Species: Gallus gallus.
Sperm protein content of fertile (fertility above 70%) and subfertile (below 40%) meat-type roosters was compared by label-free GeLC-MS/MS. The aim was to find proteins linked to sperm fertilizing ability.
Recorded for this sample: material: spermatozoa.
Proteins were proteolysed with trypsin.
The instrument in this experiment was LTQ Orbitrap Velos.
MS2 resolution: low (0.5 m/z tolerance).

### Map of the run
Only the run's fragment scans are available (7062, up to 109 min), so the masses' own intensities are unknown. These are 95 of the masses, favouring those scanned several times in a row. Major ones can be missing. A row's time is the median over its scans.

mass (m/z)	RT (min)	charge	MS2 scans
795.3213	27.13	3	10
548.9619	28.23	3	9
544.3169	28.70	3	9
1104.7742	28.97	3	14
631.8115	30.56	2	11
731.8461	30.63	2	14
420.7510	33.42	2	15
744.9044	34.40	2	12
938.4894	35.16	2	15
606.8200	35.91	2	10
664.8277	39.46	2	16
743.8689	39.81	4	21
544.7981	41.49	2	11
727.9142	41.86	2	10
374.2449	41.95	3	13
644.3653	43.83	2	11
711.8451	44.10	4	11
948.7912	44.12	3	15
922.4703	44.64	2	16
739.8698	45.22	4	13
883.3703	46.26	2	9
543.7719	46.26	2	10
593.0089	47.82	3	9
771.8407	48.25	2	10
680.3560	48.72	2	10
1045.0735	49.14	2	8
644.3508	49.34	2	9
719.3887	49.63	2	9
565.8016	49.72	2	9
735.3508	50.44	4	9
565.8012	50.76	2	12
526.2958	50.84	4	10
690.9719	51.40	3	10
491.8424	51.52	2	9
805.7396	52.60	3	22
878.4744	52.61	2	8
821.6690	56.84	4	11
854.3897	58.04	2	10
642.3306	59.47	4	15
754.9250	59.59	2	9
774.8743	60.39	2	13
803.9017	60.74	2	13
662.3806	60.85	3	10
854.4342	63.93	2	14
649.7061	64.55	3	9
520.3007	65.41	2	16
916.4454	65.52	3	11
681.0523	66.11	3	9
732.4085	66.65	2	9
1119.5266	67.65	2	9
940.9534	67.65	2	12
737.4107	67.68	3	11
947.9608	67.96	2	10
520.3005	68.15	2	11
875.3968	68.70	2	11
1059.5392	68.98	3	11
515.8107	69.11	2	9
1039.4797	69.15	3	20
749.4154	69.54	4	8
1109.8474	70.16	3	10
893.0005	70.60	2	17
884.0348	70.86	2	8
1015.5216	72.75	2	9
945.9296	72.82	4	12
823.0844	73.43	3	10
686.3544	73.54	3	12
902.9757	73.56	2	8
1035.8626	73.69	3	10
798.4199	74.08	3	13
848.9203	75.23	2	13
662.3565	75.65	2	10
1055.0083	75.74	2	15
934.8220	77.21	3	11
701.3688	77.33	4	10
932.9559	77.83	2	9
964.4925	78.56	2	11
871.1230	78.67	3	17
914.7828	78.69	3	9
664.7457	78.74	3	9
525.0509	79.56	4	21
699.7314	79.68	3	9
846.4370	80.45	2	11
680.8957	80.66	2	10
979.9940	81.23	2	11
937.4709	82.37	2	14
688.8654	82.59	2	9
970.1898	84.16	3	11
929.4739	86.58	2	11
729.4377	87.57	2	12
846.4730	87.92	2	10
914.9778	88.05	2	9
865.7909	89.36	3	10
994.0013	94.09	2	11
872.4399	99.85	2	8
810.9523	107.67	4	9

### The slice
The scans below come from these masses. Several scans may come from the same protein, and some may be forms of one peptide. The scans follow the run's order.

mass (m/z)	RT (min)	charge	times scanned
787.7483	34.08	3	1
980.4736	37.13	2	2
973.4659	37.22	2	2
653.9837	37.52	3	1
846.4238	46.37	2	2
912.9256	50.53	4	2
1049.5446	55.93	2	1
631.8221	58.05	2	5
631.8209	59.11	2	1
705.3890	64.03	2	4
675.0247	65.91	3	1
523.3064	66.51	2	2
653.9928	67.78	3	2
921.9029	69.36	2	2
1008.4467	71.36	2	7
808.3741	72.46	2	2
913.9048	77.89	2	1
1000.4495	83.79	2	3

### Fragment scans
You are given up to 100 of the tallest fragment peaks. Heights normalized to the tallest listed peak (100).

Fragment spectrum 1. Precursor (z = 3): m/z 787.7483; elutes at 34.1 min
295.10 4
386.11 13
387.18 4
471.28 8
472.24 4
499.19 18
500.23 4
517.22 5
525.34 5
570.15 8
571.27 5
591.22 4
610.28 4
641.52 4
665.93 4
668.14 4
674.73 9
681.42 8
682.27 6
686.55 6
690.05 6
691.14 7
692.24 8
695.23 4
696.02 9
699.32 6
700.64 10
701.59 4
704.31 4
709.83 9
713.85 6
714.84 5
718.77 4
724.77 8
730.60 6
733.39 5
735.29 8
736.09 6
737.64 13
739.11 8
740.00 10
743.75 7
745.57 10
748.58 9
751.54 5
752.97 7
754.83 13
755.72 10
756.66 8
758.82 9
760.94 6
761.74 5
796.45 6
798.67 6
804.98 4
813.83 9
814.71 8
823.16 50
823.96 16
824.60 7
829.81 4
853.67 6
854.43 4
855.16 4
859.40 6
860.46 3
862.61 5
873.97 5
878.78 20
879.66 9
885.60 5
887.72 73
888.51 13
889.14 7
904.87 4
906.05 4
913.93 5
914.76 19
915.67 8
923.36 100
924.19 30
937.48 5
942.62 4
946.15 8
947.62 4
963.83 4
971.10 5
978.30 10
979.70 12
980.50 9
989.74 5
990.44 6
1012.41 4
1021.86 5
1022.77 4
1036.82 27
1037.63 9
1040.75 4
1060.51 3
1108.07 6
Best match: EC[Carbamidomethyl]NLAEVPTHAVVVRPEKANK (confidence 99%)
Source protein: Ovotransferrin (P02789)
Fragment assignments: b3-H2O+ = 386.11 | y8++ = 471.28 | b4-H2O+ = 499.19 | b4+ = 517.22 | b5-H2O+ or y10++ = 570.15 | y12++ = 674.73 | y13++ = 724.77 | y15++ = 823.16 | y16++ = 887.72 | y17++ = 923.36 | y18++ = 979.70 | y19++ = 1036.82 | y9+ = 1040.75

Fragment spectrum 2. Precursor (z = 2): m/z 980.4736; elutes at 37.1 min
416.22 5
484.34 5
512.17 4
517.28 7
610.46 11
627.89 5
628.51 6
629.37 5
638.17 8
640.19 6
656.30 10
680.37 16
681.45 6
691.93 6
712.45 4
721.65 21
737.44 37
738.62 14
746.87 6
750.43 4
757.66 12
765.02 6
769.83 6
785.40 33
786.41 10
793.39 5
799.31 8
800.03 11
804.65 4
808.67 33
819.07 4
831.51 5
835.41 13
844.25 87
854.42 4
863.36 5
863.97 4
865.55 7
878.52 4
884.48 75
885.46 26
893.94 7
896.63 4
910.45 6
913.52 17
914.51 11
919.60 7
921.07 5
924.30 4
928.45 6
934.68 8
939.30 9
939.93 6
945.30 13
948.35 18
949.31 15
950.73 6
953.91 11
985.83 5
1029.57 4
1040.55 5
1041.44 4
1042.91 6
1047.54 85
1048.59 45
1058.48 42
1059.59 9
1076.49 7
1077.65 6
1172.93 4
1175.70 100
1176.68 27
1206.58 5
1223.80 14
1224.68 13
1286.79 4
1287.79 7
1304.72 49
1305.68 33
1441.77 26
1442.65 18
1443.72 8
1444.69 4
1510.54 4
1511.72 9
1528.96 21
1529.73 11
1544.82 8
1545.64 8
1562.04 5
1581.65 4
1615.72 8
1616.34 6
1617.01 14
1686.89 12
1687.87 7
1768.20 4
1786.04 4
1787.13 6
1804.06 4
Best match: C[Propionamide]VASSHEKYFGYTGALR (confidence 90%)
Source protein: Ovotransferrin (P02789)
Fragment assignments: y4+ = 416.22 | y5+ = 517.28 | b6+ = 656.30 | y6+ = 680.37 | y6+ isotope = 681.45 | y12++ = 721.65 | y7+ = 737.44 | y7+ isotope = 738.62 | y13++ = 765.02 | b7+ = 785.40 | b7+ isotope = 786.41 | y14++ = 808.67 | y15++ = 844.25 | y8+ = 884.48 | y8+ isotope = 885.46 | b8+ = 913.52 | b8+ isotope = 914.51 | y9-H2O+ = 1029.57 | y9+ = 1047.54 | y9+ isotope = 1048.59 | b9-H2O+ = 1058.48 | b9-H2O+ isotope = 1059.59 | b9+ = 1076.49 | b9+ isotope = 1077.65 | y10+ = 1175.70 | y10+ isotope = 1176.68 | b10-NH3+ = 1206.58 | y11-H2O+ = 1286.79 | y11-NH3+ = 1287.79 | y11+ = 1304.72 | y11+ isotope = 1305.68 | y12+ = 1441.77 | y12+ isotope = 1442.65 | b12+ = 1443.72 | b12+ isotope = 1444.69 | y13-NH3+ = 1511.72 | y13+ = 1528.96 | b13+ = 1544.82 | b13+ isotope = 1545.64 | y15+ = 1686.89 | y15+ isotope = 1687.87

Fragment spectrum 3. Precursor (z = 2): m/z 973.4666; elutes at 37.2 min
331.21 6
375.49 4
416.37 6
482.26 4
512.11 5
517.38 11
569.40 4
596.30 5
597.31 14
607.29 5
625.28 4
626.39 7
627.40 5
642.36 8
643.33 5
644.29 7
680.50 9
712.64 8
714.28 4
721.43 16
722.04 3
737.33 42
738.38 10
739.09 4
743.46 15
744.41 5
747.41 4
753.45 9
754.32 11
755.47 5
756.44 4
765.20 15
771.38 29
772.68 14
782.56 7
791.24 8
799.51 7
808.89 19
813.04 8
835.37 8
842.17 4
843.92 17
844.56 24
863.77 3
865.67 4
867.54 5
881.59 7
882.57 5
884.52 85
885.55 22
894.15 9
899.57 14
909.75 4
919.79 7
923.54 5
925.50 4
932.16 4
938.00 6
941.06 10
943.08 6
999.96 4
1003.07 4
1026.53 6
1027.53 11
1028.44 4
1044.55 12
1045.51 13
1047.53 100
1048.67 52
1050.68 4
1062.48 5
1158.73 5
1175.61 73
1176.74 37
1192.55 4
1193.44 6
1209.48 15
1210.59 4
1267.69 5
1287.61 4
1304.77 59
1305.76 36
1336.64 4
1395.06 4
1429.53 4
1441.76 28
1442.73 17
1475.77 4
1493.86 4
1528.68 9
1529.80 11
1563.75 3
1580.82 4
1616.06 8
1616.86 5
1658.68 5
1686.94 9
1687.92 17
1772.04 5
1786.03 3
Relative to scan 2, the neutral mass is about 14.01 Da lighter. The peaks in common include scan 2's y11+, y12+, y12++, y13+, y13++, y14++, y15+ and y15++. Moved by the same mass: scan 2's b6+ to 642.36, b7+ to 771.38, b8+ to 899.57, b9+ to 1062.48, b12+ to 1429.53.
Best match: C[Carbamidomethyl]VASSHEKYFGYTGALR (confidence 99%)
Source protein: Ovotransferrin (P02789)
Fragment assignments: b3+ = 331.21 | y4+ = 416.37 | y5+ = 517.38 | b6+ = 642.36 | y6+ = 680.50 | y12++ = 721.43 | y7+ = 737.33 | y7+ isotope = 738.38 | a7+ = 743.46 | b7-H2O+ = 753.45 | b7-NH3+ = 754.32 | b7-NH3+ isotope = 755.47 | y13++ = 765.20 | b7+ = 771.38 | y14++ = 808.89 | y15++ = 843.92 | y8-NH3+ = 867.54 | y8+ = 884.52 | y8+ isotope = 885.55 | b8+ = 899.57 | b9-H2O+ = 1044.55 | b9-NH3+ = 1045.51 | y9+ = 1047.53 | y9+ isotope = 1048.67 | b9+ = 1062.48 | y10-NH3+ = 1158.73 | y10+ = 1175.61 | y10+ isotope = 1176.74 | b10-NH3+ = 1192.55 | b10+ = 1209.48 | b10+ isotope = 1210.59 | y11-NH3+ = 1287.61 | y11+ = 1304.77 | y11+ isotope = 1305.76 | b12+ = 1429.53 | y12+ = 1441.76 | y12+ isotope = 1442.73 | y13+ = 1528.68 | b15+ = 1658.68 | y15+ = 1686.94 | y16+ = 1786.03

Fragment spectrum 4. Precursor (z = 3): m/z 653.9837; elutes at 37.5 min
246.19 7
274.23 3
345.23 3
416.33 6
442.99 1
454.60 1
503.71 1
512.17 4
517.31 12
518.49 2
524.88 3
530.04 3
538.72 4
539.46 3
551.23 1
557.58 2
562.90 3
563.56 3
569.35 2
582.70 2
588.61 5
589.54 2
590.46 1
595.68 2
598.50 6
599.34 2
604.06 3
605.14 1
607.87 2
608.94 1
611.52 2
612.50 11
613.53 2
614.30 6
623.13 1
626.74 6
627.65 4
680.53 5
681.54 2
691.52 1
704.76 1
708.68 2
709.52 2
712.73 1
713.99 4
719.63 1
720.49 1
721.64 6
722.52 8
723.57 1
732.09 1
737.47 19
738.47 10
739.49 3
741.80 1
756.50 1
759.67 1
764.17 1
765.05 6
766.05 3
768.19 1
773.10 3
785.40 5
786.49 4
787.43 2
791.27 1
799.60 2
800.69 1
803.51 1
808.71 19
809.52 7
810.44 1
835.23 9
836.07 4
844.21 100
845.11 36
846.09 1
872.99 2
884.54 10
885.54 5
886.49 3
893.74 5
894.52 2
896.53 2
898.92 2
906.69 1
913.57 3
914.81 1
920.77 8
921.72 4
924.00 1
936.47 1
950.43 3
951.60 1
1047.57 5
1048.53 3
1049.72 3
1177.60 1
Same neutral mass as scan 2, at another charge and at about the same time. Recurring here: scan 2's y6+, y7+, y8+, y9+, y12++, y13++, y14++ and y15++.
Best match: C[Propionamide]VASSHEKYFGYTGALR (confidence 75%)
Source protein: Ovotransferrin (P02789), if the peptide is right
Fragment assignments: a2+ = 246.19 | b2+ = 274.23 | b3+ = 345.23 | y4+ = 416.33 | y5+ = 517.31 | y5+ isotope = 518.49 | y10++ = 588.61 | b10++ = 612.50 | y6+ = 680.53 | y6+ isotope = 681.54 | y12++ = 721.64 | b12++ = 722.52 | y7+ = 737.47 | y7+ isotope = 738.47 | y13++ = 765.05 | b13++ = 773.10 | b7+ = 785.40 | y14++ = 808.71 | y15-H2O++ = 835.23 | y15++ = 844.21 | y8+ = 884.54 | y8+ isotope = 885.54 | b8+ = 913.57 | y9+ = 1047.57 | y9+ isotope = 1048.53

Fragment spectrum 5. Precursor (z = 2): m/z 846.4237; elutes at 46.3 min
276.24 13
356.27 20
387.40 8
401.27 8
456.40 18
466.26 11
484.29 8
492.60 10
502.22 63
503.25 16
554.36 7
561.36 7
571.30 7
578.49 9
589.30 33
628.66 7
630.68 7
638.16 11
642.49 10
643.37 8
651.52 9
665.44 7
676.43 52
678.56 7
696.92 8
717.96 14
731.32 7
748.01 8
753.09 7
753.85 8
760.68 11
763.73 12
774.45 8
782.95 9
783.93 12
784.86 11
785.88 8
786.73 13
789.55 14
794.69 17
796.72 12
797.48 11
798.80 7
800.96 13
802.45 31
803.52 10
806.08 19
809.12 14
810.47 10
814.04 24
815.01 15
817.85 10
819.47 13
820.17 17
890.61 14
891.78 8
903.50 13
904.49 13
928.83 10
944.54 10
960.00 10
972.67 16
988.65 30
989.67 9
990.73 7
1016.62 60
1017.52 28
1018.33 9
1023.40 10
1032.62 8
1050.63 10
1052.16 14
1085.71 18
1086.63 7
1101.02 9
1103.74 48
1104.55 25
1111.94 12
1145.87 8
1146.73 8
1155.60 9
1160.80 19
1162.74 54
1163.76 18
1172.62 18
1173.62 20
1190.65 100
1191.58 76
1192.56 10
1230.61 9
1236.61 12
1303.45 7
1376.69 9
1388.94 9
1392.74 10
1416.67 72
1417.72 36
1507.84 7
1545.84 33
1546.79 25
Best match: SVIRWC[Carbamidomethyl]TISSPEEK (confidence 99%)
Source protein: Ovotransferrin (P02789)
Fragment assignments: y2+ = 276.24 | y3-H2O+ = 387.40 | b4+ = 456.40 | y4-H2O+ = 484.29 | y4+ = 502.22 | y4+ isotope = 503.25 | y5-H2O+ = 571.30 | y5+ = 589.30 | b5+ = 642.49 | y6+ = 676.43 | y11++ = 696.92 | a6+ = 774.45 | y7+ = 789.55 | b6+ = 802.45 | b6+ isotope = 803.52 | y8+ = 890.61 | y8+ isotope = 891.78 | b7+ = 903.50 | a8+ = 988.65 | b8+ = 1016.62 | b8+ isotope = 1017.52 | y9-H2O+ = 1032.62 | y9+ = 1050.63 | b9-H2O+ = 1085.71 | b9+ = 1103.74 | b9+ isotope = 1104.55 | b10-H2O+ = 1172.62 | b10-NH3+ = 1173.62 | b10+ = 1190.65 | b10+ isotope = 1191.58 | y10+ = 1236.61 | y11+ = 1392.74 | b12+ = 1416.67 | b12+ isotope = 1417.72 | b13+ = 1545.84 | b13+ isotope = 1546.79

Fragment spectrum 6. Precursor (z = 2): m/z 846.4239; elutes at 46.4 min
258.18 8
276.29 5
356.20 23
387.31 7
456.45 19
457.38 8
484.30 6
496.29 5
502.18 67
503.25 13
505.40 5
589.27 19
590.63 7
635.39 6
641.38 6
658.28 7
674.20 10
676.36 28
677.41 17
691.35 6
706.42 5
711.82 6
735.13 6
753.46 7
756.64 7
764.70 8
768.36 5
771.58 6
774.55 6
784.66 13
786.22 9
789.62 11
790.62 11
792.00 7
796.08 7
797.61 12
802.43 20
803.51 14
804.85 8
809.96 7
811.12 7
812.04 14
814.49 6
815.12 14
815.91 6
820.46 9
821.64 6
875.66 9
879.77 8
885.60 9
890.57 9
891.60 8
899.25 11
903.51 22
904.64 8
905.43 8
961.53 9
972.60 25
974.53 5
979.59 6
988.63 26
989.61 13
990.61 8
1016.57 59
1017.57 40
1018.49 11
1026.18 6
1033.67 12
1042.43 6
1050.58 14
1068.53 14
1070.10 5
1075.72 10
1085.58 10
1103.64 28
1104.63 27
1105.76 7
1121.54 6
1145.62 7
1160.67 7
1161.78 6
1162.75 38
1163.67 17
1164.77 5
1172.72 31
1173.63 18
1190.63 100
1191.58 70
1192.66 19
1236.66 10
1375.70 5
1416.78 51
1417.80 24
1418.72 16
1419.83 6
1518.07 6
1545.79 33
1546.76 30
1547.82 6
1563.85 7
Same precursor as scan 5 and at about the same time. Recurring here: scan 5's b13+, y2+, y4+, y5+, y6+, y8+, y9+ and y10+.
Best match: SVIRWC[Carbamidomethyl]TISSPEEK (confidence 99%)
Source protein: Ovotransferrin (P02789)
Fragment assignments: y2-H2O+ = 258.18 | y2+ = 276.29 | y3-H2O+ = 387.31 | b4+ = 456.45 | b4+ isotope = 457.38 | y4-H2O+ = 484.30 | y4+ = 502.18 | y4+ isotope = 503.25 | y5+ = 589.27 | y6-H2O+ = 658.28 | y6+ = 676.36 | y12++ = 753.46 | a6+ = 774.55 | b6+ = 802.43 | b6+ isotope = 803.51 | y8+ = 890.57 | b7+ = 903.51 | b7+ isotope = 904.64 | a8+ = 988.63 | b8+ = 1016.57 | b8+ isotope = 1017.57 | y9+ = 1050.58 | b9-H2O+ = 1085.58 | b9+ = 1103.64 | b10-H2O+ = 1172.72 | b10+ = 1190.63 | b10+ isotope = 1191.58 | y10+ = 1236.66 | y11-NH3+ = 1375.70 | b12+ = 1416.78 | b12+ isotope = 1417.80 | b13+ = 1545.79 | b13+ isotope = 1546.76

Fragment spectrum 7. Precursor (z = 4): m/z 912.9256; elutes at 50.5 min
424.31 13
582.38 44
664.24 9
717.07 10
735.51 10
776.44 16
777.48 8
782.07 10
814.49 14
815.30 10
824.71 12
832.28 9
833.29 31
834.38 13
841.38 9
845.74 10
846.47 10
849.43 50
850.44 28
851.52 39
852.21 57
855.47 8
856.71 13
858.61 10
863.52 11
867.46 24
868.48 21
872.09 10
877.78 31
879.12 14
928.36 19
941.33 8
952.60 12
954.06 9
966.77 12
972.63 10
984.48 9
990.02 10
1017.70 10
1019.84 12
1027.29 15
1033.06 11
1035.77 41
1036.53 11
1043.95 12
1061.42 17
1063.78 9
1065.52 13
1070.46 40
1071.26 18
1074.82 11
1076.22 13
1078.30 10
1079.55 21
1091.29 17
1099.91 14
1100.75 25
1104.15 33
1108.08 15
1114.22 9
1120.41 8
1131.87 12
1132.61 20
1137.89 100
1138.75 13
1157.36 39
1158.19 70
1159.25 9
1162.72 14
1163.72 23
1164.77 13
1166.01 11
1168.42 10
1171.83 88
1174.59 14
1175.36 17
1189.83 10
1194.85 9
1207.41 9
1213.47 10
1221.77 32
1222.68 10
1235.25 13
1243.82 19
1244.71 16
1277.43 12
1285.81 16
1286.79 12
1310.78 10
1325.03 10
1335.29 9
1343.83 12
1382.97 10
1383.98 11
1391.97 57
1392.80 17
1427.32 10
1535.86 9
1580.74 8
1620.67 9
Best match: HTTVNENAPDQKDEYELLC[Carbamidomethyl]LDGSRQPVDNYK (confidence 99%)
Source protein: Ovotransferrin (P02789)
Fragment assignments: y3+ = 424.31 | y10++ = 582.38 | y6+ = 735.51 | y14++ = 833.29 | y7-NH3+ = 846.47 | b8-H2O+ = 849.43 | b8-H2O+ isotope = 850.44 | y7+ = 863.52 | b8+ = 867.46 | b15++ = 872.09 | b23+++ = 877.78 | y16++ = 954.06 | y17++ = 1035.77 | b10+ = 1079.55 | y28+++ = 1104.15 | y29+++ = 1137.89 | y19++ = 1157.36 | y10+ = 1163.72 | y10+ isotope = 1164.77 | y20++ = 1221.77 | b21++ = 1243.82 | y21++ = 1285.81 | y23++ or y12+ = 1391.97 | y24++ = 1427.32

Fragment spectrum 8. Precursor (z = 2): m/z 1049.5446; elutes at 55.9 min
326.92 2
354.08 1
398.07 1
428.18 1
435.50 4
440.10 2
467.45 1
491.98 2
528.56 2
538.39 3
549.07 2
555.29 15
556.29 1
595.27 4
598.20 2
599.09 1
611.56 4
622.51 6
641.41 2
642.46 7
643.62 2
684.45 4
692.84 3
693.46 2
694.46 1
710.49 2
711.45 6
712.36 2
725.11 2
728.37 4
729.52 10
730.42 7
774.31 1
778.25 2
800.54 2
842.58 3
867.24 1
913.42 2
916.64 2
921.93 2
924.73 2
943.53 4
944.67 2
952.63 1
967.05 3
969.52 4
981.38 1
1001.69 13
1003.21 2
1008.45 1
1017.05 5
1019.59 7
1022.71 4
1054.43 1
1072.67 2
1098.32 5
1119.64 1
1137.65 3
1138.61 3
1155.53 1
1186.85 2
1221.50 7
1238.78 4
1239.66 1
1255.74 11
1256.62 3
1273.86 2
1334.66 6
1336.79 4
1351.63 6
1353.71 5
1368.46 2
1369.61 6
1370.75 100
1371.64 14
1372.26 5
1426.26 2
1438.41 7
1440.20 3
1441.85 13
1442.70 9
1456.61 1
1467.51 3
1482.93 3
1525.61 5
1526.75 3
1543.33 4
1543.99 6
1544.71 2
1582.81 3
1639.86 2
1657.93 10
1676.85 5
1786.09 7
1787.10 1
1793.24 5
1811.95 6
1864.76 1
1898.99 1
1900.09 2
Best match: QAIQDTAPSNETLSSPAVLR (confidence 98%)
Source protein: Cilia and flagella associated protein 57 (CFAP57, A0A8V0ZRE1)
Fragment assignments: y5+ = 555.29 | y6+ = 642.46 | y6+ isotope = 643.62 | b7+ = 728.37 | y7+ = 729.52 | y8+ = 842.58 | y9+ = 943.53 | y9+ isotope = 944.67 | b11-H2O+ = 1137.65 | b11-NH3+ = 1138.61 | b12-H2O+ = 1238.78 | y12-H2O+ = 1255.74 | b13-H2O+ = 1351.63 | y13-NH3+ = 1353.71 | b13+ = 1369.61 | y13+ = 1370.75 | y13+ isotope = 1371.64 | y14+ = 1441.85 | y14+ isotope = 1442.70 | b15+ = 1543.99 | y16-H2O+ = 1639.86 | y16+ = 1657.93 | y17+ = 1786.09 | y17+ isotope = 1787.10

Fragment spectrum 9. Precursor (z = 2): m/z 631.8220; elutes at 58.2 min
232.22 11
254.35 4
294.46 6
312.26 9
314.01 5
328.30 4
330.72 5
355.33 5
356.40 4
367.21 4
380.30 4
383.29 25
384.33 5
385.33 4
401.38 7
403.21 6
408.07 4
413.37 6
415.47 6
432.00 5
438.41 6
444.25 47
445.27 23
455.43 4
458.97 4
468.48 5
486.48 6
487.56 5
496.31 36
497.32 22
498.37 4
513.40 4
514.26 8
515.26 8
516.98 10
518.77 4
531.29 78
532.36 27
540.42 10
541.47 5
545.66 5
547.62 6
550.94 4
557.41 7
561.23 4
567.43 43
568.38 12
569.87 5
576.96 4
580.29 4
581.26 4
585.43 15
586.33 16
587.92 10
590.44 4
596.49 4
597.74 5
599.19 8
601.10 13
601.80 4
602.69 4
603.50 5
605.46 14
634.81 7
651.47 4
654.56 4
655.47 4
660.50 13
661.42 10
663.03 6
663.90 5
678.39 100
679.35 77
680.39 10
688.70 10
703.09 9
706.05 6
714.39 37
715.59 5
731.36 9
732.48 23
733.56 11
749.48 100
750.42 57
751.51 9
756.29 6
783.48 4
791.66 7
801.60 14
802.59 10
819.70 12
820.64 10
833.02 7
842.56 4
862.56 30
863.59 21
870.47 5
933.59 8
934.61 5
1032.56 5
Best match: ETVALAFSPDGR (confidence 99%)
Source protein: Cilia and flagella associated protein 57 (CFAP57, A0A8V0ZRE1)
Fragment assignments: y2+ = 232.22 | b3-H2O+ = 312.26 | b4-H2O+ = 383.29 | b4-H2O+ isotope = 384.33 | y4+ = 444.25 | b5-H2O+ = 496.31 | y5-NH3+ or b5+ = 514.26 | y10++ = 516.98 | y5+ = 531.29 | y5+ isotope = 532.36 | a6+ = 557.41 | y11++ or b6-H2O+ = 567.43 | b6+ = 585.43 | y6+ = 678.39 | b7-H2O+ = 714.39 | b7-H2O+ isotope = 715.59 | b7+ = 732.48 | b7+ isotope = 733.56 | y7+ = 749.48 | y7+ isotope = 750.42 | y8+ = 862.56 | y8+ isotope = 863.59 | y9+ = 933.59 | y9+ isotope = 934.61 | y10+ = 1032.56

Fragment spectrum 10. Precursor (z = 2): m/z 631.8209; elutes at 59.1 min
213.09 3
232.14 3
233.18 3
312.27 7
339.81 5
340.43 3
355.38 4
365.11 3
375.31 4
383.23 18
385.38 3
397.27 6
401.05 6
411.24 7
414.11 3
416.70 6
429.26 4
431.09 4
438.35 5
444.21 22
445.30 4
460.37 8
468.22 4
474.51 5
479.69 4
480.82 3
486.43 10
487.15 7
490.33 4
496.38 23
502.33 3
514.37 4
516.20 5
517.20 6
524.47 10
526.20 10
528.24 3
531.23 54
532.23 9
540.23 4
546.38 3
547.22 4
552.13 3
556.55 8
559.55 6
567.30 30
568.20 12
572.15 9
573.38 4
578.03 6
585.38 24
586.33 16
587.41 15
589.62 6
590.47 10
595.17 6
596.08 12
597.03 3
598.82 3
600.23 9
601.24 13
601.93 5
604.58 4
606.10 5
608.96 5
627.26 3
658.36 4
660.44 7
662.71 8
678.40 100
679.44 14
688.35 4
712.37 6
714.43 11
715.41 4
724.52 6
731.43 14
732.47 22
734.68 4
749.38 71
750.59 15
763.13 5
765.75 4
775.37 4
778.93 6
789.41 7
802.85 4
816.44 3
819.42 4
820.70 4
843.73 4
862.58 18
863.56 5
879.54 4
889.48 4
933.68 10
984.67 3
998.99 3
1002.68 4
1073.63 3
The same precursor as scan 9. The peaks in common include that scan's b7+, y2+, y4+, y5+, y6+, y7+, y8+ and y9+.
Best match: ETVALAFSPDGR (confidence 99%)
Source protein: Cilia and flagella associated protein 57 (CFAP57, A0A8V0ZRE1)
Fragment assignments: b2-H2O+ = 213.09 | y2+ = 232.14 | b3-H2O+ = 312.27 | b4-H2O+ = 383.23 | y4+ = 444.21 | y4+ isotope = 445.30 | a5+ = 486.43 | b5-H2O+ = 496.38 | b5+ = 514.37 | y5+ = 531.23 | y5+ isotope = 532.23 | y11++ or b6-H2O+ = 567.30 | b6+ = 585.38 | y6-H2O+ = 660.44 | y6+ = 678.40 | y6+ isotope = 679.44 | b7-H2O+ = 714.43 | b7-H2O+ isotope = 715.41 | y7-H2O+ = 731.43 | b7+ = 732.47 | y7+ = 749.38 | b8+ = 819.42 | y8+ = 862.58 | y8+ isotope = 863.56 | y9+ = 933.68

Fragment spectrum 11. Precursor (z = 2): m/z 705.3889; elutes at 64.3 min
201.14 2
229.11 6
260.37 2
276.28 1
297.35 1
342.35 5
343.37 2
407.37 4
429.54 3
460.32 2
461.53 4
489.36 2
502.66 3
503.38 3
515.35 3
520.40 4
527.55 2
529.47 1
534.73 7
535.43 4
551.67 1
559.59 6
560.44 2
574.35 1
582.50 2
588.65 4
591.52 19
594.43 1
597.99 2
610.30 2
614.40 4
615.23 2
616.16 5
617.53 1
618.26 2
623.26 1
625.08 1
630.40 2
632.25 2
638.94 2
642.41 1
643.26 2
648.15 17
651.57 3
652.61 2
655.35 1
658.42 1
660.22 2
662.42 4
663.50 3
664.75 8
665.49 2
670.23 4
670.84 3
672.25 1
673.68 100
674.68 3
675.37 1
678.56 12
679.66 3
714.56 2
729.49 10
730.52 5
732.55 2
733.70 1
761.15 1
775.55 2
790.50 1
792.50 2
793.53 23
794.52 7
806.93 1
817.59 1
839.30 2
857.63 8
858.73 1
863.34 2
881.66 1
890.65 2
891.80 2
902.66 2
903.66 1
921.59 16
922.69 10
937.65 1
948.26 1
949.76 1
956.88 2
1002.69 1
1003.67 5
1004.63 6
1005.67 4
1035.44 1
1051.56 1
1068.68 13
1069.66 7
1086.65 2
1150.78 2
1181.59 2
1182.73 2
Best match: DLLFKDSAIM[Oxidation]LK (confidence 99%)
Source protein: Ovotransferrin (P02789)
Fragment assignments: a2+ = 201.14 | b2+ = 229.11 | y2+ = 260.37 | b3+ = 342.35 | y3+ = 407.37 | b4+ = 489.36 | y4-NH3+ = 503.38 | y4+ = 520.40 | y5+ = 591.52 | y11++ = 648.15 | y6+ = 678.56 | y6+ isotope = 679.66 | b6+ = 732.55 | b6+ isotope = 733.70 | y7+ = 793.53 | y7+ isotope = 794.52 | y8+ = 921.59 | y8+ isotope = 922.69 | b9+ = 1003.67 | y9+ = 1068.68 | y9+ isotope = 1069.66 | b10+ = 1150.78

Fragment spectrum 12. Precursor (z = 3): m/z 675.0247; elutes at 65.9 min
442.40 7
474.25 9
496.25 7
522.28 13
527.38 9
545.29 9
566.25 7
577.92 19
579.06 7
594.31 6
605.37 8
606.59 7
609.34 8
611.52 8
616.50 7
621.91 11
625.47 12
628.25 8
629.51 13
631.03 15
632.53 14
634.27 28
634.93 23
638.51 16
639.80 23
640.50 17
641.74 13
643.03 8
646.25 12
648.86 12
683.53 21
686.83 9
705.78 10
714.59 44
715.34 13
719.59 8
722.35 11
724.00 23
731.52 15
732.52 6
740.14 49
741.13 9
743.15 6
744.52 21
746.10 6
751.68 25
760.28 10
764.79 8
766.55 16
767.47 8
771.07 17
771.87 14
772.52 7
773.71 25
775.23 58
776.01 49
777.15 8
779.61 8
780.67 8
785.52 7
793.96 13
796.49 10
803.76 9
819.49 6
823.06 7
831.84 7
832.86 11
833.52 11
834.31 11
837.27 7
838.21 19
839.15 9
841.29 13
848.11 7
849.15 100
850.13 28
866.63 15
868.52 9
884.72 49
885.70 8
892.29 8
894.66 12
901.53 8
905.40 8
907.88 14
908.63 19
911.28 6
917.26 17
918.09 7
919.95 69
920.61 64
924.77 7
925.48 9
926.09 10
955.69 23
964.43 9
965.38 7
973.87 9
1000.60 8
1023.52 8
Best match: LAAAFAISRVEQDEYALR (confidence 99%)
Source protein: Trifunctional enzyme subunit beta, mitochondrial (HADHB, A0A8V0YB71)
Fragment assignments: b5+ = 474.25 | y4+ = 522.28 | b6+ = 545.29 | b12++ = 629.51 | y10++ = 639.80 | y11++ = 683.53 | b13++ = 686.83 | y12++ = 740.14 | b14++ = 751.68 | y6+ or y13-H2O++ = 766.55 | y13++ = 775.23 | y14++ = 849.15 | b16++ = 868.52 | y15++ = 884.72 | b9+ = 901.53 | y16++ = 919.95 | y17++ = 955.69 | b10+ = 1000.60 | y8+ = 1023.52

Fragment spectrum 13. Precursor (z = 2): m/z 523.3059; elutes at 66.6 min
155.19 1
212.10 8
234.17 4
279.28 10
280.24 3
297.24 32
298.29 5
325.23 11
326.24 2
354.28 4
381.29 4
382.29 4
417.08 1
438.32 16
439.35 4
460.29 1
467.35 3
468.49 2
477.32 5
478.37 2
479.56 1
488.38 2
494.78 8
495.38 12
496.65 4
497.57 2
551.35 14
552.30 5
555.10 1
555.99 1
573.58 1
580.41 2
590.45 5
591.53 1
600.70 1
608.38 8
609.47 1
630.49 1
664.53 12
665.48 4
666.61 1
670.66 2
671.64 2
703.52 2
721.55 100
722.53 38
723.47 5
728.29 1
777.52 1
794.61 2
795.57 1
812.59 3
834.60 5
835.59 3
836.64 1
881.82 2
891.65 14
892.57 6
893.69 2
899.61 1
Best match: GPGIGLLGFSK (confidence 99%)
Source protein: Acyl-coenzyme A thioesterase 1 (LOC428872, A0A8V0ZG55)
Fragment assignments: b3+ = 212.10 | y2+ = 234.17 | a4+ = 297.24 | b4+ = 325.23 | a5+ = 354.28 | y3+ = 381.29 | b5+ = 382.29 | y4+ = 438.32 | y4+ isotope = 439.35 | a6+ = 467.35 | b6-H2O+ = 477.32 | y10++ = 494.78 | b6+ = 495.38 | y5+ = 551.35 | y5+ isotope = 552.30 | a7+ = 580.41 | b7-H2O+ = 590.45 | b7-H2O+ isotope = 591.53 | b7+ = 608.38 | b7+ isotope = 609.47 | y6+ = 664.53 | b8+ = 665.48 | b8+ isotope = 666.61 | y7-H2O+ = 703.52 | y7+ = 721.55 | y7+ isotope = 722.53 | b9-H2O+ = 794.61 | b9-H2O+ isotope = 795.57 | b9+ = 812.59 | y8+ = 834.60 | y8+ isotope = 835.59 | y9+ = 891.65 | y9+ isotope = 892.57 | b10+ = 899.61

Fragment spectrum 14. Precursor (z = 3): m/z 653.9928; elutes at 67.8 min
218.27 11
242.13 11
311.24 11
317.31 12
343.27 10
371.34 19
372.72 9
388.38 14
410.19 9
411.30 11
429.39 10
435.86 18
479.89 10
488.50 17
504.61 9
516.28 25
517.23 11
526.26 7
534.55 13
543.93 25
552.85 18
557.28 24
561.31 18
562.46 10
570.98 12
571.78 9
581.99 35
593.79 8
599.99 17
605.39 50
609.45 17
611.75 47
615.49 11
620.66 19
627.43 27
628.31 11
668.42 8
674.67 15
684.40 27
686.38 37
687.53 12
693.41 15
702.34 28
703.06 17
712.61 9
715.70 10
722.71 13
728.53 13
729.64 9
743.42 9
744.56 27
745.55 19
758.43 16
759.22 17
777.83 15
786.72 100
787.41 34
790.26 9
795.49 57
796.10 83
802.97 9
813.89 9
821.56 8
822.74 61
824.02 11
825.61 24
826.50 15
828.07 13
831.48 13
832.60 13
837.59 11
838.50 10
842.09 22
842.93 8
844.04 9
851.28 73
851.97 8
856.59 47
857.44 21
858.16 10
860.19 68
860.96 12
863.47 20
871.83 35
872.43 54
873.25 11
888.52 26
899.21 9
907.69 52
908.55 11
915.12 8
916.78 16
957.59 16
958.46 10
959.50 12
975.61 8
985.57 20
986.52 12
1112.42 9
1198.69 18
Best match: GAIEWEGIESGSVEQAVAK (confidence 99%)
Source protein: Ovotransferrin (P02789)
Fragment assignments: y2+ = 218.27 | b3+ = 242.13 | y3+ = 317.31 | b4+ or y4-NH3+ = 371.34 | y4+ = 388.38 | y10++ = 488.50 | y5+ = 516.28 | y5+ isotope = 517.23 | y11++ = 552.85 | b5+ = 557.28 | y6-H2O+ = 627.43 | y6-H2O+ isotope = 628.31 | b6+ = 686.38 | b6+ isotope = 687.53 | y14++ = 702.34 | b7+ = 743.42 | y7+ = 744.56 | b15++ or y15-H2O++ = 786.72 | y15++ = 795.49 | b16++ = 822.74 | y8+ = 831.48 | b8+ = 856.59 | b8+ isotope = 857.44 | y16++ = 860.19 | b17++ = 871.83 | y9+ = 888.52 | b18++ = 907.69 | y17++ = 916.78 | y10+ = 975.61 | b9+ = 985.57 | b9+ isotope = 986.52

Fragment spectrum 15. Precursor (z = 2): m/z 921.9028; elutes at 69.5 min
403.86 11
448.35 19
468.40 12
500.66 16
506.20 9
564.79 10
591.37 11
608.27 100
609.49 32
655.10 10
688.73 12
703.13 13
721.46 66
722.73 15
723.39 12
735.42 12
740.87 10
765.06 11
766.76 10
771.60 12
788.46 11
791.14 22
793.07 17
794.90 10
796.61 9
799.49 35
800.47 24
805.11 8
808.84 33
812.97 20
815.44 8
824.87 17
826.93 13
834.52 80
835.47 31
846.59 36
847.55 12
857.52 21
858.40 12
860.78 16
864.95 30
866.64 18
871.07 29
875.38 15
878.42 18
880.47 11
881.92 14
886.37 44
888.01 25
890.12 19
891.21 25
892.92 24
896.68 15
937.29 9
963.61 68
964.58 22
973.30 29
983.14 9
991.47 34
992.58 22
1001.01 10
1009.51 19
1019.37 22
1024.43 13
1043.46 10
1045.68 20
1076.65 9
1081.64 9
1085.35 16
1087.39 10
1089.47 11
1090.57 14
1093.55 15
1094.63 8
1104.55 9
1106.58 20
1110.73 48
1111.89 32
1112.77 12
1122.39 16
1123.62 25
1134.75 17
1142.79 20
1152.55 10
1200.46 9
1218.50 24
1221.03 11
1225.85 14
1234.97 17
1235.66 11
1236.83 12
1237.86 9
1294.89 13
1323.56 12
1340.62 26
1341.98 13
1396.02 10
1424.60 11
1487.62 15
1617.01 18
Best match: NLQM[Oxidation]DDFELLC[Carbamidomethyl]TDGR (confidence 99%)
Source protein: Ovotransferrin (P02789)
Fragment assignments: y4+ = 448.35 | y5-NH3+ = 591.37 | y5+ = 608.27 | y6+ = 721.46 | y13++ = 808.84 | y7+ = 834.52 | y7+ isotope = 835.47 | y14++ = 864.95 | b7+ = 880.47 | y8+ = 963.61 | y8+ isotope = 964.58 | b8-H2O+ = 991.47 | b8-H2O+ isotope = 992.58 | b8+ = 1009.51 | b9-H2O+ = 1104.55 | y9+ = 1110.73 | y9+ isotope = 1111.89 | b9+ = 1122.39 | y10+ = 1225.85 | b10+ = 1235.66 | y11+ = 1340.62 | y12+ = 1487.62

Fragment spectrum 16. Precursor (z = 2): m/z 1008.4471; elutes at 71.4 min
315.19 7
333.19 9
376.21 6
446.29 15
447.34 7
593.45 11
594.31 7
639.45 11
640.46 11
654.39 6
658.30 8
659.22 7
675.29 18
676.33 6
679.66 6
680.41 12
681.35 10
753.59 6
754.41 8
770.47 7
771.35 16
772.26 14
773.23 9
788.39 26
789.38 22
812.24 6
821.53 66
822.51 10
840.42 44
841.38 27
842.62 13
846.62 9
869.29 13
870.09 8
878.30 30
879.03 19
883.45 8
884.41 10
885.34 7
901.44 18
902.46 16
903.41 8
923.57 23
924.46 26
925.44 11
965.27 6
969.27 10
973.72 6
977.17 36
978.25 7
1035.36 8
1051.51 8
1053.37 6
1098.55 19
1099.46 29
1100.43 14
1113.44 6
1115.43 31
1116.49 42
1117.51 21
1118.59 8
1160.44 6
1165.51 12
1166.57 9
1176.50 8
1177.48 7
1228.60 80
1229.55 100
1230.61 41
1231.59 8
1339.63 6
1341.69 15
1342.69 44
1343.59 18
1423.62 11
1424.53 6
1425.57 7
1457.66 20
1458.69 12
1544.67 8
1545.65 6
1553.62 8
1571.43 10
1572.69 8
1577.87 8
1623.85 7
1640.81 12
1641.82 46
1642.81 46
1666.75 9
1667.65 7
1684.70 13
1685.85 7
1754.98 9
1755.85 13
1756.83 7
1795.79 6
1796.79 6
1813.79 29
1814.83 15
Best match: TC[Carbamidomethyl]NPSDILQM[Oxidation]C[Carbamidomethyl]SFLEGK (confidence 99%)
Source protein: Ovotransferrin (P02789)
Fragment assignments: y3-H2O+ = 315.19 | y3+ = 333.19 | b3+ = 376.21 | y4+ = 446.29 | y5+ = 593.45 | b6-NH3+ = 658.30 | b6+ = 675.29 | b6+ isotope = 676.33 | y6+ = 680.41 | b7-H2O+ = 770.47 | b7-NH3+ = 771.35 | b7+ = 788.39 | y7+ = 840.42 | y7+ isotope = 841.38 | b8-H2O+ = 883.45 | b8-NH3+ = 884.41 | b8-NH3+ isotope = 885.34 | b8+ = 901.44 | y9-NH3+ = 1098.55 | y9+ = 1115.43 | b10+ = 1176.50 | b10+ isotope = 1177.48 | y10+ = 1228.60 | y11+ = 1341.69 | b12+ = 1423.62 | b12+ isotope = 1424.53 | b13-NH3+ = 1553.62 | y14-NH3+ = 1623.85 | y14+ = 1640.81 | b14-NH3+ = 1666.75 | b14-NH3+ isotope = 1667.65 | y15+ = 1754.98 | b15-NH3+ = 1795.79 | b15-NH3+ isotope = 1796.79

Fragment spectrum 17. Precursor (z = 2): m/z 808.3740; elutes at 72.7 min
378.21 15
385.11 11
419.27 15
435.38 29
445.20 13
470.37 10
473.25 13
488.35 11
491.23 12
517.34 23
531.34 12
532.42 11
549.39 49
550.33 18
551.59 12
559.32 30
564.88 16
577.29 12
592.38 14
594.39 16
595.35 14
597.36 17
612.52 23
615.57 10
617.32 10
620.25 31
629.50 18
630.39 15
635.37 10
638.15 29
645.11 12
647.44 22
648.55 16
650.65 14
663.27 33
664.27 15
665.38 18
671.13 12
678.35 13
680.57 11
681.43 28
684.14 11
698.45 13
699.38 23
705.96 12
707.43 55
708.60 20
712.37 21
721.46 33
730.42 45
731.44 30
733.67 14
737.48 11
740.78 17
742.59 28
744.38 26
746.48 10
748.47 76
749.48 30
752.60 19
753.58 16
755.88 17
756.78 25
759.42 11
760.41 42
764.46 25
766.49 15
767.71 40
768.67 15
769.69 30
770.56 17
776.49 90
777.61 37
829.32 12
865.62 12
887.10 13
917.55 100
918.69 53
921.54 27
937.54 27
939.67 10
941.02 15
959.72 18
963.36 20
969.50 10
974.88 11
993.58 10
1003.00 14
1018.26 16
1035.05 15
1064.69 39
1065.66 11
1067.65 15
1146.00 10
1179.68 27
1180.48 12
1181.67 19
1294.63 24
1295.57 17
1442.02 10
Best match: SSFDDM[Oxidation]LPGTNFLR (confidence 98%)
Source protein: 2-oxoglutarate dehydrogenase complex component E1 (OGDH, A0A8V0Z707)
Fragment assignments: b4-H2O+ = 419.27 | y3+ = 435.38 | y4-H2O+ = 531.34 | y4+ = 549.39 | y4+ isotope = 550.33 | b6+ = 699.38 | y6+ = 707.43 | y6+ isotope = 708.60 | y12++ = 721.46 | y8+ = 917.55 | y8+ isotope = 918.69 | y9+ = 1064.69 | y9+ isotope = 1065.66 | y10+ = 1179.68 | y10+ isotope = 1180.48 | y11+ = 1294.63 | y11+ isotope = 1295.57

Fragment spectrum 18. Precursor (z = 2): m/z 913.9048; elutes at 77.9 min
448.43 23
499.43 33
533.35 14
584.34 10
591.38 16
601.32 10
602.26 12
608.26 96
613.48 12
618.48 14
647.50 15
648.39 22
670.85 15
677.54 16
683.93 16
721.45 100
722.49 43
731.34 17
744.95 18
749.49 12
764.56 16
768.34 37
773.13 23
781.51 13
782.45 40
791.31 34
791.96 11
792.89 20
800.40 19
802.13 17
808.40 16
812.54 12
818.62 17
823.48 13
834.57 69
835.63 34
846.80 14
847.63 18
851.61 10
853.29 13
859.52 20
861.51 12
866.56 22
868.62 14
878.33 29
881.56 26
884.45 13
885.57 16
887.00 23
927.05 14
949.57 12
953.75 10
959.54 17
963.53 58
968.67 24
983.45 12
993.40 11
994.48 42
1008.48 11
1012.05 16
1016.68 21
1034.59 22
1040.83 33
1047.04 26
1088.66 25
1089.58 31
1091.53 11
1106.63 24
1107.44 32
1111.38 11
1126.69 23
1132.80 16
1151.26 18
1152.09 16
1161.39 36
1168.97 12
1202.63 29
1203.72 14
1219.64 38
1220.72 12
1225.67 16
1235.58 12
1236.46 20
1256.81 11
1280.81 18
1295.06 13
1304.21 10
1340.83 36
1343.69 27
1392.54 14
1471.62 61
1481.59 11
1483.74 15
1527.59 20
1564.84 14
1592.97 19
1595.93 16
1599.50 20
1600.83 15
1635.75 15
Relative to scan 15, this peptide measures about 16.00 Da lighter. The peaks in common include scan 15's y4+, y5+, y6+, y7+, y8+, y10+ and y11+. Moved by the same mass: that scan's b8+ to 993.40, b9+ to 1106.63, b10+ to 1219.64, y12+ to 1471.62.
Best match: NLQMDDFELLC[Carbamidomethyl]TDGR (confidence 99%)
Source protein: Ovotransferrin (P02789)
Fragment assignments: y4+ = 448.43 | b5-H2O+ = 584.34 | b5+ = 602.26 | y5+ = 608.26 | y10++ = 613.48 | y6+ = 721.45 | y6+ isotope = 722.49 | y7+ = 834.57 | y7+ isotope = 835.63 | y8+ = 963.53 | b8+ = 993.40 | b9-H2O+ = 1088.66 | b9-NH3+ = 1089.58 | b9+ = 1106.63 | b10-NH3+ = 1202.63 | b10-NH3+ isotope = 1203.72 | b10+ = 1219.64 | b10+ isotope = 1220.72 | y10+ = 1225.67 | y11+ = 1340.83 | y12+ = 1471.62 | b13+ = 1595.93 | b14-NH3+ = 1635.75

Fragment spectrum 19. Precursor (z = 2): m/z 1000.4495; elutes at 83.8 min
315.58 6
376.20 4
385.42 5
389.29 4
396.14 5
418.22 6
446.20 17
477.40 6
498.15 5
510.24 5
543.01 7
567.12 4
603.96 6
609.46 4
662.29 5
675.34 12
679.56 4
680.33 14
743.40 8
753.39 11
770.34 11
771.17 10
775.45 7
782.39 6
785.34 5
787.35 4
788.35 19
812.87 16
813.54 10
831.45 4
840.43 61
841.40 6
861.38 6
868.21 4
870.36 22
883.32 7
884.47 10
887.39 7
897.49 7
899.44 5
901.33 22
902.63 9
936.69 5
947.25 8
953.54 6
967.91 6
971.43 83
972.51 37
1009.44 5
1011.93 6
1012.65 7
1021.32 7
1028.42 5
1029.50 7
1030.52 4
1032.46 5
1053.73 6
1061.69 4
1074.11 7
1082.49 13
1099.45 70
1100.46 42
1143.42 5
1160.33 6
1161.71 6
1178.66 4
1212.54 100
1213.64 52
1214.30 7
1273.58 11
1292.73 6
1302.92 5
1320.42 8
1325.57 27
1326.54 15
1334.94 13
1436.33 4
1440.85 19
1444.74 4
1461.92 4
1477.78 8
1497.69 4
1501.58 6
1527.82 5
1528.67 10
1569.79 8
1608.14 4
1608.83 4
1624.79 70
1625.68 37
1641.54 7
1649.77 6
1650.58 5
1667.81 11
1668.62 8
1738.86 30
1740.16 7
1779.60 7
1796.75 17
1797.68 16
Against scan 16, this peptide measures about 16.00 Da lighter. Recurring here: scan 16's b3+, b6+, b7+, b8+, y4+, y6+ and y7+. Moved by the same mass: that scan's y9+ to 1099.45, y10+ to 1212.54, y11+ to 1325.57, y14+ to 1624.79, y15+ to 1738.86.
Best match: TC[Carbamidomethyl]NPSDILQMC[Carbamidomethyl]SFLEGK (confidence 99%)
Source protein: Ovotransferrin (P02789)
Fragment assignments: b3+ = 376.20 | y4+ = 446.20 | y6-H2O+ = 662.29 | b6+ = 675.34 | y6+ = 680.33 | b7-H2O+ = 770.34 | b7+ = 788.35 | y14++ = 812.87 | y7+ = 840.43 | y7+ isotope = 841.40 | y15++ = 870.36 | b8-H2O+ = 883.32 | b8-NH3+ = 884.47 | b8+ = 901.33 | y8+ = 971.43 | y8+ isotope = 972.51 | b9+ = 1029.50 | b9+ isotope = 1030.52 | y9-NH3+ = 1082.49 | y9+ = 1099.45 | y9+ isotope = 1100.46 | b10-NH3+ = 1143.42 | y10+ = 1212.54 | y10+ isotope = 1213.64 | b11+ = 1320.42 | y11+ = 1325.57 | y11+ isotope = 1326.54 | y12+ = 1440.85 | y13+ = 1527.82 | y14+ = 1624.79 | y14+ isotope = 1625.68 | b14-H2O+ = 1649.77 | b14-H2O+ isotope = 1650.58 | b14+ = 1667.81 | b14+ isotope = 1668.62 | y15+ = 1738.86 | b15+ = 1796.75 | b15+ isotope = 1797.68

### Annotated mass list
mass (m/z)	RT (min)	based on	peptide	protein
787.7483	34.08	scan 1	EC[Carbamidomethyl]NLAEVPTHAVVVRPEKANK	Ovotransferrin (P02789)
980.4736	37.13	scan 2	C[Propionamide]VASSHEKYFGYTGALR	Ovotransferrin (P02789)
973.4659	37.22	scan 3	C[Carbamidomethyl]VASSHEKYFGYTGALR	Ovotransferrin (P02789)
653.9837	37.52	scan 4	C[Propionamide]VASSHEKYFGYTGALR (uncertain)	Ovotransferrin (P02789), if the peptide is right
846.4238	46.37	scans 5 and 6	SVIRWC[Carbamidomethyl]TISSPEEK	Ovotransferrin (P02789)
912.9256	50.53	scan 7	HTTVNENAPDQKDEYELLC[Carbamidomethyl]LDGSRQPVDNYK	Ovotransferrin (P02789)
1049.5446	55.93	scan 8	QAIQDTAPSNETLSSPAVLR	CFAP57
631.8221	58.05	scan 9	ETVALAFSPDGR	CFAP57
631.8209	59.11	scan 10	ETVALAFSPDGR	CFAP57
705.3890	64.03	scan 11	DLLFKDSAIM[Oxidation]LK	Ovotransferrin (P02789)
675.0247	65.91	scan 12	LAAAFAISRVEQDEYALR	HADHB
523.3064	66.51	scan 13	GPGIGLLGFSK	Acyl-coenzyme A thioesterase 1 (A0A8V0ZG55)
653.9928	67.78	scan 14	GAIEWEGIESGSVEQAVAK	Ovotransferrin (P02789)
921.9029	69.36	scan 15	NLQM[Oxidation]DDFELLC[Carbamidomethyl]TDGR	Ovotransferrin (P02789)
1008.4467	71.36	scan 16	TC[Carbamidomethyl]NPSDILQM[Oxidation]C[Carbamidomethyl]SFLEGK	Ovotransferrin (P02789)
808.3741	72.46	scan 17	SSFDDM[Oxidation]LPGTNFLR	OGDH
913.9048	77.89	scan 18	NLQMDDFELLC[Carbamidomethyl]TDGR	Ovotransferrin (P02789)
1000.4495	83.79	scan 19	TC[Carbamidomethyl]NPSDILQMC[Carbamidomethyl]SFLEGK	Ovotransferrin (P02789)

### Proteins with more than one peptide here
- Scans 1, 2, 3, 5, 6, 7, 11, 14, 15, 16, 18 and 19: 8 peptides of Ovotransferrin (P02789). These scans cover residues 24-37, 155-173, 229-259, 316-327, 532-548, 579-593, 602-622 and 689-705 of its 705 residues. Scan 4 may belong here too.
- Scans 8, 9 and 10: 2 peptides of Cilia and flagella associated protein 57 (CFAP57, A0A8V0ZRE1). These scans cover residues 109-120 and 1163-1182 of its 1238 residues.